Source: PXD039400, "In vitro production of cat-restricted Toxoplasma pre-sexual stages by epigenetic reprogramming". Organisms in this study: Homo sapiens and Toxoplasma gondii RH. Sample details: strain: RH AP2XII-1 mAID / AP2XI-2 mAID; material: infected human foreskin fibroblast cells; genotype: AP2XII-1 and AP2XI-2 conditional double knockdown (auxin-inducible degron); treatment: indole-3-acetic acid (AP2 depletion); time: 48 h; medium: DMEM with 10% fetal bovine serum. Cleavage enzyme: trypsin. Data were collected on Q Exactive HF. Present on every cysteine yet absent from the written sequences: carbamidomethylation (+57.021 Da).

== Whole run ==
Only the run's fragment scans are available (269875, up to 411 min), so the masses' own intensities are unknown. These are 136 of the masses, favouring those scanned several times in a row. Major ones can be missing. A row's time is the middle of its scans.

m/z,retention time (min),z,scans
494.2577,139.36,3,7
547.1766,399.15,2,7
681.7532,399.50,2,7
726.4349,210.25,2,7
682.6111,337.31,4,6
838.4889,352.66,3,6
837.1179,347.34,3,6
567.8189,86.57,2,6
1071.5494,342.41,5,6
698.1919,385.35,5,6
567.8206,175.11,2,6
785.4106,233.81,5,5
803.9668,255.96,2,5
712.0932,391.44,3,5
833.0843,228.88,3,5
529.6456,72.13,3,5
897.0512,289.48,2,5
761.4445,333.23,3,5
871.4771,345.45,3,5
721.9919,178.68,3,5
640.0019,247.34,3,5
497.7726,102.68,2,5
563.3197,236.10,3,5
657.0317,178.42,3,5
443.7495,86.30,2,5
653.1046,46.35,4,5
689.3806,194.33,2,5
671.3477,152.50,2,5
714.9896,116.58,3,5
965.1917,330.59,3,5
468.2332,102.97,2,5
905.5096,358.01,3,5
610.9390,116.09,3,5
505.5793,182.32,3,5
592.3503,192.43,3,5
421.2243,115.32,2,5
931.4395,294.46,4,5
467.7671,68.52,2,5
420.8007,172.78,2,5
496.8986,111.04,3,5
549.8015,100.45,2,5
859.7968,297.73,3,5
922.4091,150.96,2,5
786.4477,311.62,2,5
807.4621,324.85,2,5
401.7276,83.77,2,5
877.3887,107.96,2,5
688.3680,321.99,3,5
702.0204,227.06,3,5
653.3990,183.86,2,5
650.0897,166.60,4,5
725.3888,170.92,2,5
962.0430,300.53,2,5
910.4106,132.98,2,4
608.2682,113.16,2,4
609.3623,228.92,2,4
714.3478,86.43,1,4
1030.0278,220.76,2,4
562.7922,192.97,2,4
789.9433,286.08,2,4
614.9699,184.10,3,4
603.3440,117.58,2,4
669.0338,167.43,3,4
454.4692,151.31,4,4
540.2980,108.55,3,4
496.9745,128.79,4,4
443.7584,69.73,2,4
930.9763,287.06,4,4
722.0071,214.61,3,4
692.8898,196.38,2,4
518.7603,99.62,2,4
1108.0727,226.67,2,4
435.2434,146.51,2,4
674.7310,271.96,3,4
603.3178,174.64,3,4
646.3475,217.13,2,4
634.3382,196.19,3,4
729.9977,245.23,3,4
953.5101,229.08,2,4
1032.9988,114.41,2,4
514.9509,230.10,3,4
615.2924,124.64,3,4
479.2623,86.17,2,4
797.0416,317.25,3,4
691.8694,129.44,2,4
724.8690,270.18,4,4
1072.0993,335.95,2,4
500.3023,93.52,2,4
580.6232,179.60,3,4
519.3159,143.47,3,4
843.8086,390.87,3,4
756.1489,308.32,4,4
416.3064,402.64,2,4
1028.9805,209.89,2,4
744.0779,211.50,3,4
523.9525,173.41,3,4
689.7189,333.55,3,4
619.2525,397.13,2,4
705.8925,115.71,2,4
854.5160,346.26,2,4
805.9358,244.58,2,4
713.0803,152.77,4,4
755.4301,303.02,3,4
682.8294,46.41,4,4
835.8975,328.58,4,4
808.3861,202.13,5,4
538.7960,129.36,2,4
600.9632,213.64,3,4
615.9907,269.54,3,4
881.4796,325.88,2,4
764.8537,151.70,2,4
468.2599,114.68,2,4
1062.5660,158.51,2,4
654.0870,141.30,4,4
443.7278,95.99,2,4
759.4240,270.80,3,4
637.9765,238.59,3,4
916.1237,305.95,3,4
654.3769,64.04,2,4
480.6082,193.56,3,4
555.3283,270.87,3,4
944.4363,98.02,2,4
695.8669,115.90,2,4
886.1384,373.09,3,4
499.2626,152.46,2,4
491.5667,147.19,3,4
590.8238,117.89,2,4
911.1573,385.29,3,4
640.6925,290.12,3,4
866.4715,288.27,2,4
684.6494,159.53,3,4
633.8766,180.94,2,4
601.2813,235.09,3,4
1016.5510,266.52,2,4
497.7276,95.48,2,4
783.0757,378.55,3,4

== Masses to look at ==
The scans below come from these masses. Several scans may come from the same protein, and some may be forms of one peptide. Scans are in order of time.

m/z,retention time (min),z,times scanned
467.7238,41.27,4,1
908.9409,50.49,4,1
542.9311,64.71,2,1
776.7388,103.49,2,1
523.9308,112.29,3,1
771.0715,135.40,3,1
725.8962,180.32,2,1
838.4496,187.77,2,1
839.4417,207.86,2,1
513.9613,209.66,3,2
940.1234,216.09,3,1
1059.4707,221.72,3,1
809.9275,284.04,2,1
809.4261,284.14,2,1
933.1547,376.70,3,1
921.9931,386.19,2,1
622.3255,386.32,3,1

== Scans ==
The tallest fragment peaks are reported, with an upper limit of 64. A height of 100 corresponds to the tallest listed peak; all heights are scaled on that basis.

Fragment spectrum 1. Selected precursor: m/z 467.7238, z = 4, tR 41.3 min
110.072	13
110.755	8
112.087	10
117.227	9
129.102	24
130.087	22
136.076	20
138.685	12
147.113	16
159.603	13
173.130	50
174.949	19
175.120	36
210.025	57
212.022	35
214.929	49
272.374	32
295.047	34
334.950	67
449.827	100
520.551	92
Matches: unidentified

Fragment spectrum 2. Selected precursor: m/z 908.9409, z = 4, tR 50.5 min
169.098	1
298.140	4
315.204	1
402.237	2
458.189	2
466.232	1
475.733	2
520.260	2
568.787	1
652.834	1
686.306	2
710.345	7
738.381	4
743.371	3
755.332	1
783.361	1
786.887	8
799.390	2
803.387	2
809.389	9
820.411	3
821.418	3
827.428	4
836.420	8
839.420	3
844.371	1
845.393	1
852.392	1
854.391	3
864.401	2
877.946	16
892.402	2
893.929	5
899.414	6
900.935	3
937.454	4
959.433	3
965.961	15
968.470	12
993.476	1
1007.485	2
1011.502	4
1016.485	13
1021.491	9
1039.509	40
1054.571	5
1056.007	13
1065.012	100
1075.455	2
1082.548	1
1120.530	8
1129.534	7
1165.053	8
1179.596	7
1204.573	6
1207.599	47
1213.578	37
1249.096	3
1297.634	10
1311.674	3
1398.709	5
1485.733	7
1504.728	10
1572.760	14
Matches:
1) KGPAPESATEAPAPAEPTGSDVSSSGAEARPQAESPAK 0.99
Source protein: Uncharacterized protein (BN1205_083300, B9PTP9, Toxoplasma gondii)
Identified fragments: y(3) 315.204, y(4) 402.237, y(8) 827.428, y(10) 1054.571, y(13) 1311.674, y(14) 1398.709, y(15) 1485.733, y(15)^2+ 743.371, y(16) 1572.760, y(16)^2+ 786.887, y(17)^2+ 836.420, y(18)^2+ 893.929, y(19)^2+ 937.454, y(20)^2+ 965.961, y(21)^2+ 1016.485, y(22)^2+ 1065.012, y(22)^3+ 710.345, y(23)^2+ 1129.534, y(24)^2+ 1165.053, y(25)^2+ 1213.578, y(25)^3+ 809.389, y(26)^2+ 1249.096, y(27)^2+ 1297.634, b(8) 738.381, b(9) 839.420, b(10) 968.470, b(11) 1039.509, b(11)^2+ 520.260, b(12)^2+ 568.787, b(13) 1207.599, b(14)^2+ 652.834, b(16) 1504.728, y(21)-18^2+ 1007.485, y(22)-18^2+ 1056.007, y(23)-18^2+ 1120.530, y(25)-18^2+ 1204.573, b(2)-17 169.098, b(9)-18 821.418, b(10)-18^2+ 475.733, b(11)-18 1021.491, internal-APE 298.140, internal-PTGSD 458.189, internal-PAPAE 466.232

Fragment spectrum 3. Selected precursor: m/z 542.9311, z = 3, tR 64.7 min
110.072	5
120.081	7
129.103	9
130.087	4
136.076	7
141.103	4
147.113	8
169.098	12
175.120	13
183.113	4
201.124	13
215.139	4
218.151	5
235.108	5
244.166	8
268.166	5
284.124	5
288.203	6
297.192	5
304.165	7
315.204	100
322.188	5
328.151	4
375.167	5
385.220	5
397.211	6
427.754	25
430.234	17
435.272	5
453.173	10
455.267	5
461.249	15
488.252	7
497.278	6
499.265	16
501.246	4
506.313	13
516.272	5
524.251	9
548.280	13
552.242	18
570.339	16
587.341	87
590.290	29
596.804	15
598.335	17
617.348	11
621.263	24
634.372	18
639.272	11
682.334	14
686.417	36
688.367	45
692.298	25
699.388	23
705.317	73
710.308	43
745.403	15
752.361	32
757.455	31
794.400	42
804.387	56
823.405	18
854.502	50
Matches:
1) HEADVSAIVDEANTR 0.99
Source protein: Uncharacterized protein (BN1205_083300, B9PTP9, Toxoplasma gondii)
Identified fragments: y(1) 175.120, y(4) 461.249, y(5) 590.290, y(6) 705.317, y(7) 804.387, b(4) 453.173, b(5) 552.242, b(6) 639.272, b(7) 710.308, b(6)-18 621.263, b(7)-18 692.298, Imm-H 110.072

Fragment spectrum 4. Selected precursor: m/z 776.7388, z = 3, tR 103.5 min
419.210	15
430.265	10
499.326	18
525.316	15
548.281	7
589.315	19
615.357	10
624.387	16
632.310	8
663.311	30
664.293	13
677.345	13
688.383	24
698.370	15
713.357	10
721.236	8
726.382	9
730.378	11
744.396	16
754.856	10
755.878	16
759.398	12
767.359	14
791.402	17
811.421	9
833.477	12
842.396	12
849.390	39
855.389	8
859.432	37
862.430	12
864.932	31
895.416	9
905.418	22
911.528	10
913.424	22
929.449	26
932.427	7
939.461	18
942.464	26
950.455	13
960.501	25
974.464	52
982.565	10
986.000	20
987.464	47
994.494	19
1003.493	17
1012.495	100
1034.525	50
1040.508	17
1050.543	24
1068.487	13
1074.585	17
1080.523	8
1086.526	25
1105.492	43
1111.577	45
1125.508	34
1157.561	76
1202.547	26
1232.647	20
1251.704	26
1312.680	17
Matches:
1) EASKPEAEAVPTAASSLVAVPM[+15.9949]R picked at isotope +1 0.85
Source protein: Uncharacterized protein (BN1205_083300, B9PTP9, Toxoplasma gondii)
Identified fragments: y(3) 419.210, y(5) 589.315, y(6) 688.383, b(7) 713.357, b(8) 842.396, b(9) 913.424, b(10) 1012.495, y(5)-64 525.316, y(6)-64 624.387, y(9)-64 911.528, y(10)-64 982.565, y(13)-64 1251.704, b(9)-18 895.416, b(10)-18 994.494, b(13)-18^2+ 632.310, b(16)-18^2+ 754.856, b(17)-18^2+ 811.421

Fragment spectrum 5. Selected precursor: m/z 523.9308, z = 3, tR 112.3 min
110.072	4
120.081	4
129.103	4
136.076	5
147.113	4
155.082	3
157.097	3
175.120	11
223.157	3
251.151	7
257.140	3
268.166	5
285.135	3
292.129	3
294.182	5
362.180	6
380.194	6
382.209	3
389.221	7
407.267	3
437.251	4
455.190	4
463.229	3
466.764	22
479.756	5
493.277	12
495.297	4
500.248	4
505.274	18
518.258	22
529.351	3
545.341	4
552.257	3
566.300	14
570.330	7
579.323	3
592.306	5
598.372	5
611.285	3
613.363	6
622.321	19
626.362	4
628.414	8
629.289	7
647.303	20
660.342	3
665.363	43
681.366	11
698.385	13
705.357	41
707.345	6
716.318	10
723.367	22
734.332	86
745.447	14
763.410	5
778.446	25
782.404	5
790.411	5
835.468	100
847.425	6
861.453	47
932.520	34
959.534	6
Matches:
1) HLELETLSEEVDR 0.99
Source protein: Uncharacterized protein (BN1205_083300, B9PTP9, Toxoplasma gondii)
Identified fragments: y(1) 175.120, y(4) 518.258, y(5) 647.303, y(6) 734.332, y(7) 847.425, b(2) 251.151, b(3) 380.194, b(4) 493.277, b(5) 622.321, b(6) 723.367, y(4)-18 500.248, y(5)-18 629.289, y(6)-18 716.318, b(6)-18 705.357, a(2) 223.157, Imm-H 110.072
Likely interfering peptide: LPGIVEYVR (2+, m/z 523.31): b(3) 268.166, y(3) 437.251, y(5) 665.363, y(6) 778.446, y(7) 835.468, y(8) 932.520

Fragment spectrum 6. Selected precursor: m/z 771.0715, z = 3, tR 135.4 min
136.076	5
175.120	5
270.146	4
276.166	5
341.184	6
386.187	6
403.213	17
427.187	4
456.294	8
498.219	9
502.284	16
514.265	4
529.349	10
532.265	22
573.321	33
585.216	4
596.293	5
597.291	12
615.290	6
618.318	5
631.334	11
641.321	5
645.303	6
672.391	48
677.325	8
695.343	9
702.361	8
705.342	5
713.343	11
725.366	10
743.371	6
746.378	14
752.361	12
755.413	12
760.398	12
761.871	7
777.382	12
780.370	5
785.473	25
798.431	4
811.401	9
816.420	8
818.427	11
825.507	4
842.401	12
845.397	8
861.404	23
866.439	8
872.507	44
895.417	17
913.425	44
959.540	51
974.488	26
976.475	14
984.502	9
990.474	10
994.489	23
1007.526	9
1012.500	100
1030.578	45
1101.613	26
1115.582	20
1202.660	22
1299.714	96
Matches:
1) EASKPEAEAVPTAASSLVAVPMR 0.99
Source protein: Uncharacterized protein (BN1205_083300, B9PTP9, Toxoplasma gondii)
Identified fragments: y(1) 175.120, y(3) 403.213, y(4) 502.284, y(5) 573.321, y(6) 672.391, y(7) 785.473, y(8) 872.507, y(9) 959.540, y(10) 1030.578, y(11) 1101.613, y(12) 1202.660, y(13) 1299.714, b(7) 713.343, b(8) 842.401, b(9) 913.425, b(10) 1012.500, b(13)^2+ 641.321, y(3)-17 386.187, b(7)-18 695.343, b(9)-18 895.417, b(10)-18 994.489, b(12)-17^2+ 597.291, b(17)-18^2+ 811.401, a(10) 984.502, internal-PTA 270.146, internal-PTAA 341.184, internal-PEAE 427.187, internal-PEAEA 498.219

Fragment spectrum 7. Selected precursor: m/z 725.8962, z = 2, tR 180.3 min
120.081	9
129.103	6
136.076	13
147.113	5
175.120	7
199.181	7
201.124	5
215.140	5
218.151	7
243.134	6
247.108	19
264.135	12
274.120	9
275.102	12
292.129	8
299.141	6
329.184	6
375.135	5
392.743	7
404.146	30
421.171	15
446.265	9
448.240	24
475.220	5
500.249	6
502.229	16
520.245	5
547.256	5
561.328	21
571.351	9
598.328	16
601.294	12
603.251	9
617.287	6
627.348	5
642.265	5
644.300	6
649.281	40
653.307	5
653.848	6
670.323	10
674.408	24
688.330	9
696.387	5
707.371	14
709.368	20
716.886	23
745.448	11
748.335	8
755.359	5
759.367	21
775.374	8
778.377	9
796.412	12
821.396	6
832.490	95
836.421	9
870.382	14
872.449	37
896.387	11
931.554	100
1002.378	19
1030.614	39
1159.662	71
Matches:
1) QYEVVSALLTEAK 0.99
Source protein: Uncharacterized protein (BN1205_083300, B9PTP9, Toxoplasma gondii)
Identified fragments: y(1) 147.113, y(2) 218.151, y(4) 448.240, y(5) 561.328, y(6) 674.408, y(7) 745.448, y(8) 832.490, y(9) 931.554, y(10) 1030.614, y(11) 1159.662, b(2) 292.129, b(3) 421.171, b(4) 520.245, y(1)-18 129.103, y(2)-17 201.124, y(3)-18 329.184, b(2)-18 274.120, b(2)-17 275.102, b(3)-17 404.146, b(4)-18 502.229, b(5)-18 601.294, b(6)-18 688.330, b(7)-18 759.367, b(8)-18 872.449, a(2) 264.135, p-18^2+ 716.886, internal-LT 215.140, Imm-Y 136.076

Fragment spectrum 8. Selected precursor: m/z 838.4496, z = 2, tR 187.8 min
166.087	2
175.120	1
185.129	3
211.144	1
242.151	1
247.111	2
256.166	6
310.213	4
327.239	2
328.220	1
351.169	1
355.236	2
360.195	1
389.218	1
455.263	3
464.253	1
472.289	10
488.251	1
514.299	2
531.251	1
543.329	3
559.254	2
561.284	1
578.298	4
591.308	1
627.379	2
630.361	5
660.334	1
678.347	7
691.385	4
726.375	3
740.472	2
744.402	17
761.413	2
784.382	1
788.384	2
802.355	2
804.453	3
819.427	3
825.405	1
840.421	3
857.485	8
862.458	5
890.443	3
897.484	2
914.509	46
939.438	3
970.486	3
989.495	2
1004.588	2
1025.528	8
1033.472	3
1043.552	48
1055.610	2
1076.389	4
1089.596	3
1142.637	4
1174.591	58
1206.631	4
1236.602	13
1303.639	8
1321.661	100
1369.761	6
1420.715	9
Matches:
1) IAAVFMEGLNSAPLSR 0.99
Source protein: Uncharacterized protein (BN1205_083300, B9PTP9, Toxoplasma gondii)
Identified fragments: y(1) 175.120, y(4) 472.289, y(5) 543.329, y(6) 630.361, y(7) 744.402, y(8) 857.485, y(9) 914.509, y(10) 1043.552, y(11) 1174.591, y(12) 1321.661, b(2) 185.129, b(3) 256.166, b(4) 355.236, y(4)-17 455.263, y(9)-17 897.484, y(12)-18 1303.639, a(4) 327.239, internal-PL 211.144, internal-AAV 242.151, internal-AAVF 389.218

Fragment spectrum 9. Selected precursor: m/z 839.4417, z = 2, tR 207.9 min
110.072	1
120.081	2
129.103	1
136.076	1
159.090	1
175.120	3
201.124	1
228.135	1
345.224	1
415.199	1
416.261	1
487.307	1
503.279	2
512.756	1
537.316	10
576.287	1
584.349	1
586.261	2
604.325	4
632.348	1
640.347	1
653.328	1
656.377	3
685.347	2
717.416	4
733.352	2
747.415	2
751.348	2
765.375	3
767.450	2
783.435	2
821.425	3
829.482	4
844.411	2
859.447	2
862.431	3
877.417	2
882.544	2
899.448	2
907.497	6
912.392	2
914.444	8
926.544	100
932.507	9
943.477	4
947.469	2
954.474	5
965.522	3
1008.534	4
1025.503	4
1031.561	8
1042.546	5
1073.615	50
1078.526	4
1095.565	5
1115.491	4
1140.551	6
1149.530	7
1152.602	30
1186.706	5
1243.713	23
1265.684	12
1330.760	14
Matches:
1) GSMASGLFPAGTIAAGLR picked at isotope +1 0.99
Source protein: Uncharacterized protein (BN1205_083300, B9PTP9, Toxoplasma gondii)
Identified fragments: y(1) 175.120, y(3) 345.224, y(4) 416.261, y(5) 487.307, y(9) 829.482, y(10) 926.544, y(11) 1073.615, y(11)^2+ 537.316, y(12) 1186.706, y(13) 1243.713, y(14) 1330.760, b(8) 751.348, b(7)-18 586.261, Imm-F 120.081

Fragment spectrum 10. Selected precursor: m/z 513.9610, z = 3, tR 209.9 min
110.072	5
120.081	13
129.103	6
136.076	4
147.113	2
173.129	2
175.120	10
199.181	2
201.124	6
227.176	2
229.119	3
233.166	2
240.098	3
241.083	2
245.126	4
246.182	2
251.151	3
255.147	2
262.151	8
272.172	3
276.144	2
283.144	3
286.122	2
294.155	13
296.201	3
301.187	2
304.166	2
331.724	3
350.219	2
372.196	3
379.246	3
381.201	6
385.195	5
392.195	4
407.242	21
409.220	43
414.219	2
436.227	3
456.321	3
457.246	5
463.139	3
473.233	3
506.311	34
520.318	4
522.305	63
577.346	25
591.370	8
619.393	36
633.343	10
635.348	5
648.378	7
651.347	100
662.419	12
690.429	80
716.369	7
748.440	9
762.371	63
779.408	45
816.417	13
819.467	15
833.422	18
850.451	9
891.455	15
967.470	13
Matches:
1) GVHLVLAAQELFSR 0.99
Source protein: Uncharacterized protein (BN1205_083300, B9PTP9, Toxoplasma gondii)
Identified fragments: y(1) 175.120, y(2) 262.151, y(3) 409.220, y(4) 522.305, y(5) 651.347, y(6) 779.408, y(7) 850.451, b(3) 294.155, b(4) 407.242, b(5) 506.311, b(6) 619.393, b(7) 690.429, y(2)-17 245.126, y(3)-17 392.195, y(5)-18 633.343, y(6)-17 762.371, y(6)-18^2+ 381.201, y(7)-17 833.422, b(3)-18 276.144, a(2) 129.103, a(4) 379.246, internal-HL 251.151, internal-VHL 350.219, Imm-H 110.072, Imm-F 120.081

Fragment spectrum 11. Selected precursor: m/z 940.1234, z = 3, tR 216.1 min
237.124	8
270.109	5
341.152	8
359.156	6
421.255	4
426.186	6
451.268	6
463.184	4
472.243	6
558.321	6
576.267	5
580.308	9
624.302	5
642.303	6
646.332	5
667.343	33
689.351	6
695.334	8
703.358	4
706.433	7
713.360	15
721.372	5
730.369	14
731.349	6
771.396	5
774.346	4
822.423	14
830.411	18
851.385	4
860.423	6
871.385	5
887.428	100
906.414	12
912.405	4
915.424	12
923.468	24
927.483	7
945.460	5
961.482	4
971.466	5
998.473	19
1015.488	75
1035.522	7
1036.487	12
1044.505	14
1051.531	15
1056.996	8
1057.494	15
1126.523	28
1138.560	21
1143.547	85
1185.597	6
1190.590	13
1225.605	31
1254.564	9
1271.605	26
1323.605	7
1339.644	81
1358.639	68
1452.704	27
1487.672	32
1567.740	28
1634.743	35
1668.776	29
Matches:
1) ADTALSTAPVGSLFESQQQGYSEYLR 0.99
Source protein: Uncharacterized protein (BN1205_083300, B9PTP9, Toxoplasma gondii)
Identified fragments: y(3) 451.268, y(4) 580.308, y(5) 667.343, y(6) 830.411, y(7) 887.428, y(8) 1015.488, y(9) 1143.547, y(10) 1271.605, y(11) 1358.639, y(12) 1487.672, y(13) 1634.743, y(18)^2+ 1044.505, b(4) 359.156, b(5) 472.243, b(10) 927.483, y(8)-17 998.473, y(9)-17 1126.523, y(10)-17 1254.564, b(3)-18 270.109, b(4)-18 341.152, b(7)-18 642.303

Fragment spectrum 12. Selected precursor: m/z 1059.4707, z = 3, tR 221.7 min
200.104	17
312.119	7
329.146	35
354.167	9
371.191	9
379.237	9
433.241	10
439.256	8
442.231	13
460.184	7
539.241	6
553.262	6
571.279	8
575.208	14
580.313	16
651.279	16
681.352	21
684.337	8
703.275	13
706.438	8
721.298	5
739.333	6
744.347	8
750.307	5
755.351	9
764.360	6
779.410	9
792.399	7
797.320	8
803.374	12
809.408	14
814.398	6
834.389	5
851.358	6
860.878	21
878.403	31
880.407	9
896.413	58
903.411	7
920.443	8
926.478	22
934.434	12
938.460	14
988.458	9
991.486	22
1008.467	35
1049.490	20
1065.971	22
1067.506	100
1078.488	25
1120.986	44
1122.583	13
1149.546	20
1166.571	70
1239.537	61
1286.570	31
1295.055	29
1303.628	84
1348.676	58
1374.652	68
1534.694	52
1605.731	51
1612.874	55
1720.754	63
Matches:
1) AQELEQGYQDFFDACAHVEEQTFNTAK 0.99
Source protein: Uncharacterized protein (BN1205_083300, B9PTP9, Toxoplasma gondii)
Identified fragments: y(4) 433.241, y(5) 580.313, y(6) 681.352, y(7) 809.408, y(8) 938.460, y(9) 1067.506, y(10) 1166.571, y(11) 1303.628, y(12) 1374.652, y(13) 1534.694, y(14) 1605.731, y(14)^2+ 803.374, y(15) 1720.754, y(15)^2+ 860.878, y(16)^2+ 934.434, y(21)^2+ 1239.537, b(2) 200.104, b(3) 329.146, b(4) 442.231, b(5) 571.279, y(7)-17 792.399, y(8)-18 920.443, y(9)-18 1049.490, y(10)-17 1149.546, y(19)-17^2+ 1120.986, y(22)-17^2+ 1295.055, b(3)-17 312.119, b(5)-18 553.262, b(7)-17 739.333, internal-QEL 371.191
Likely interfering peptide: TVPPALPGVM[+15.9949]FLSGGQSEEDASLNLNEM[+15.9949]NK (3+, m/z 1059.85): y(5) 651.279, y(6) 764.360, y(7) 878.403, y(8) 991.486

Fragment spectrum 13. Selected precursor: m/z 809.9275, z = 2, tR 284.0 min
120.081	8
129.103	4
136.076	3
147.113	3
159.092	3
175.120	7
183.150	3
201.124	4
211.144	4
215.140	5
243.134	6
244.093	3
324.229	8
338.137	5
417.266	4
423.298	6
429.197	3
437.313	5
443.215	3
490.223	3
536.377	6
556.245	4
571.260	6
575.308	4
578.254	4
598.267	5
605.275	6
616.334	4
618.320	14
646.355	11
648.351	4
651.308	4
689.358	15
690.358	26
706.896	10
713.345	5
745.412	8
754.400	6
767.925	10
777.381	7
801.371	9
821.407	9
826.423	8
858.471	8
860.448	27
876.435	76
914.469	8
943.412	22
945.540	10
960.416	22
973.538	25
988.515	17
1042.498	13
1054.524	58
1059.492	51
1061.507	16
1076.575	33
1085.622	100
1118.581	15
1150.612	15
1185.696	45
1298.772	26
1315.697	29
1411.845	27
Matches:
1) LEAEVMSLVADLEAK picked at isotope +1 0.75
Source protein: Uncharacterized protein (BN1205_083300, B9PTP9, Toxoplasma gondii), if the peptide is right
Identified fragments: y(1) 147.113, y(5) 575.308, y(7) 745.412, y(9) 945.540, y(10) 1076.575, b(2) 243.134, b(4) 443.215, y(1)-18 129.103, y(2)-17 201.124, a(2) 215.140

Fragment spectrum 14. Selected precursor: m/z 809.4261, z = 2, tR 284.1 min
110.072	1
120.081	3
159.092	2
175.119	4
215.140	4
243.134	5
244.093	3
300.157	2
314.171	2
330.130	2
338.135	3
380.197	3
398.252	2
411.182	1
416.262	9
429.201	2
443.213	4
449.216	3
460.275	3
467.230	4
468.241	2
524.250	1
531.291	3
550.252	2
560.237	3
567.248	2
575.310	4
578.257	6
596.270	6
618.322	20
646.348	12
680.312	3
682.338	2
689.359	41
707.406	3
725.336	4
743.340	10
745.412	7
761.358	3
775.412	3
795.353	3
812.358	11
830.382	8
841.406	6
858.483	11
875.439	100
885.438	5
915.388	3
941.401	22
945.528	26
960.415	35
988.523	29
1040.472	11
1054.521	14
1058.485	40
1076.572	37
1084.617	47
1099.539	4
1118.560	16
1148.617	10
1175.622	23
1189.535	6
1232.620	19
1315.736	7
Matches:
1) LEAEVMSLVADLEAK 0.99
Source protein: Uncharacterized protein (BN1205_083300, B9PTP9, Toxoplasma gondii)
Identified fragments: y(4) 460.275, y(5) 575.310, y(6) 646.348, y(7) 745.412, y(8) 858.483, y(9) 945.528, y(10) 1076.572, y(11) 1175.622, b(2) 243.134, b(3) 314.171, b(4) 443.213, a(2) 215.140

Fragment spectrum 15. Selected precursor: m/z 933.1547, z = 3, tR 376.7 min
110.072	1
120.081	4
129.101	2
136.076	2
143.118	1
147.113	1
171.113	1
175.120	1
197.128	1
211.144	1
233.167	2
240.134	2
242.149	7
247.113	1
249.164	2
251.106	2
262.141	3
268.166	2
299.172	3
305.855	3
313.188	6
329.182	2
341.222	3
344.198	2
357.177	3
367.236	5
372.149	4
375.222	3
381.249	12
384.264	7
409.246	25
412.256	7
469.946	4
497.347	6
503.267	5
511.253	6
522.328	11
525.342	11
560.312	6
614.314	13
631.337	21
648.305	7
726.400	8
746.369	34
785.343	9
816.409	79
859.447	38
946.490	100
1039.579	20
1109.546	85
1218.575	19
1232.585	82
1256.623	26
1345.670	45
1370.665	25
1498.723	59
Matches:
1) AGIAVLSEGLQFIGANFYSIDQQIDK 0.99
Source protein: Uncharacterized protein (BN1205_083300, B9PTP9, Toxoplasma gondii)
Identified fragments: y(1) 147.113, y(2) 262.141, y(3) 375.222, y(5) 631.337, y(6) 746.369, y(7) 859.447, y(8) 946.490, y(9) 1109.546, y(10) 1256.623, y(11) 1370.665, y(13) 1498.723, b(3) 242.149, b(4) 313.188, b(5) 412.256, b(6) 525.342, b(11) 1039.579, y(1)-18 129.101, y(5)-17 614.314, a(5) 384.264, a(6) 497.347, internal-GI-28 143.118, internal-GI 171.113, internal-GLQ 299.172, internal-GIAV 341.222, internal-IDQ 357.177, internal-DQQ 372.149, internal-FYSI 511.253, Imm-F 120.081, Imm-Y 136.076

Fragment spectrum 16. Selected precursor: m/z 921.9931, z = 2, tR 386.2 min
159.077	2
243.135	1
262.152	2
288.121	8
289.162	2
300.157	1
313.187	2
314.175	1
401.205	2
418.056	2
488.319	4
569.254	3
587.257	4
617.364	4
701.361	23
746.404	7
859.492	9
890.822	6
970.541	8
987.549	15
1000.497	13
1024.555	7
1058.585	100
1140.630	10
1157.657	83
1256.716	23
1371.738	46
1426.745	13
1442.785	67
Matches:
1) SAEIADVVAQLEELLSR 0.99
Source protein: Uncharacterized protein (BN1205_083300, B9PTP9, Toxoplasma gondii)
Identified fragments: y(2) 262.152, y(4) 488.319, y(5) 617.364, y(6) 746.404, y(7) 859.492, y(8) 987.549, y(9) 1058.585, y(10) 1157.657, y(11) 1256.716, y(12) 1371.738, y(13) 1442.785, b(2) 159.077, b(3) 288.121, b(4) 401.205, y(10)-17 1140.630, b(6)-18 569.254, internal-EI 243.135, internal-IAD 300.157, internal-AQL 313.187

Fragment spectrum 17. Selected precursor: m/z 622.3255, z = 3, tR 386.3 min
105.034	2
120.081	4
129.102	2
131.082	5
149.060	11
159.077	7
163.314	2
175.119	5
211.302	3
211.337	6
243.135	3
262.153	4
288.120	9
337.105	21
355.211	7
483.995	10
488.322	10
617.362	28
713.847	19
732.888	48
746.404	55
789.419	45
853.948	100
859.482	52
Relative to scan 16, the neutral mass is about 21.98 Da heavier. Recurring here: that scan's b(2), b(3), y(2), y(4), y(5), y(6) and y(7).
Matches:
1) SAEIADVVAQLEELLSR + a sodium ion in place of a proton (+21.982 Da) (site open) 0.90
Source protein: Uncharacterized protein (BN1205_083300, B9PTP9, Toxoplasma gondii)
Identified fragments: y(1) 175.119, y(2) 262.153, y(4) 488.322, y(5) 617.362, y(6) 746.404, y(7) 859.482, y(13)^2+ 732.888, y(15)^2+ 853.948, b(2) 159.077, b(3) 288.120, a(2) 131.082, internal-EI 243.135

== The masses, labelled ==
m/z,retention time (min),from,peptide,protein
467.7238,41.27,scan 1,unlabelled,-
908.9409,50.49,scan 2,KGPAPESATEAPAPAEPTGSDVSSSGAEARPQAESPAK,Uncharacterized protein (B9PTP9)
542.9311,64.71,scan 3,HEADVSAIVDEANTR,Uncharacterized protein (B9PTP9)
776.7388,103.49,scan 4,EASKPEAEAVPTAASSLVAVPM[+15.9949]R picked at isotope +1,Uncharacterized protein (B9PTP9)
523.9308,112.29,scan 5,HLELETLSEEVDR,Uncharacterized protein (B9PTP9)
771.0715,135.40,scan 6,EASKPEAEAVPTAASSLVAVPMR,Uncharacterized protein (B9PTP9)
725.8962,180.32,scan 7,QYEVVSALLTEAK,Uncharacterized protein (B9PTP9)
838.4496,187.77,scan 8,IAAVFMEGLNSAPLSR,Uncharacterized protein (B9PTP9)
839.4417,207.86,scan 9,GSMASGLFPAGTIAAGLR picked at isotope +1,Uncharacterized protein (B9PTP9)
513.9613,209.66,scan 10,GVHLVLAAQELFSR,Uncharacterized protein (B9PTP9)
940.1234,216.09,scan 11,ADTALSTAPVGSLFESQQQGYSEYLR,Uncharacterized protein (B9PTP9)
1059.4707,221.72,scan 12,AQELEQGYQDFFDACAHVEEQTFNTAK,Uncharacterized protein (B9PTP9)
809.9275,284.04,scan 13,LEAEVMSLVADLEAK picked at isotope +1 (uncertain),"Uncharacterized protein (B9PTP9), if the peptide is right"
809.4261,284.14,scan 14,LEAEVMSLVADLEAK,Uncharacterized protein (B9PTP9)
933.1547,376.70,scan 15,AGIAVLSEGLQFIGANFYSIDQQIDK,Uncharacterized protein (B9PTP9)
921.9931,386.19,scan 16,SAEIADVVAQLEELLSR,Uncharacterized protein (B9PTP9)
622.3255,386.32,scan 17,"SAEIADVVAQLEELLSR plus a sodium ion in place of a proton (+21.982 Da), site not determined",Uncharacterized protein (B9PTP9)

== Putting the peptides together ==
- Scans 2, 3, 4, 5, 6, 7, 8, 9, 10, 11, 12, 14, 15, 16 and 17: 13 peptides of Uncharacterized protein (BN1205_083300, B9PTP9, Toxoplasma gondii). These scans cover residues 118-130, 153-166, 199-259, 278-292, 339-377, 423-465, 525-551, 598-613, 678-692 and 867-884 of its 937 residues. Scan 13 may belong here too.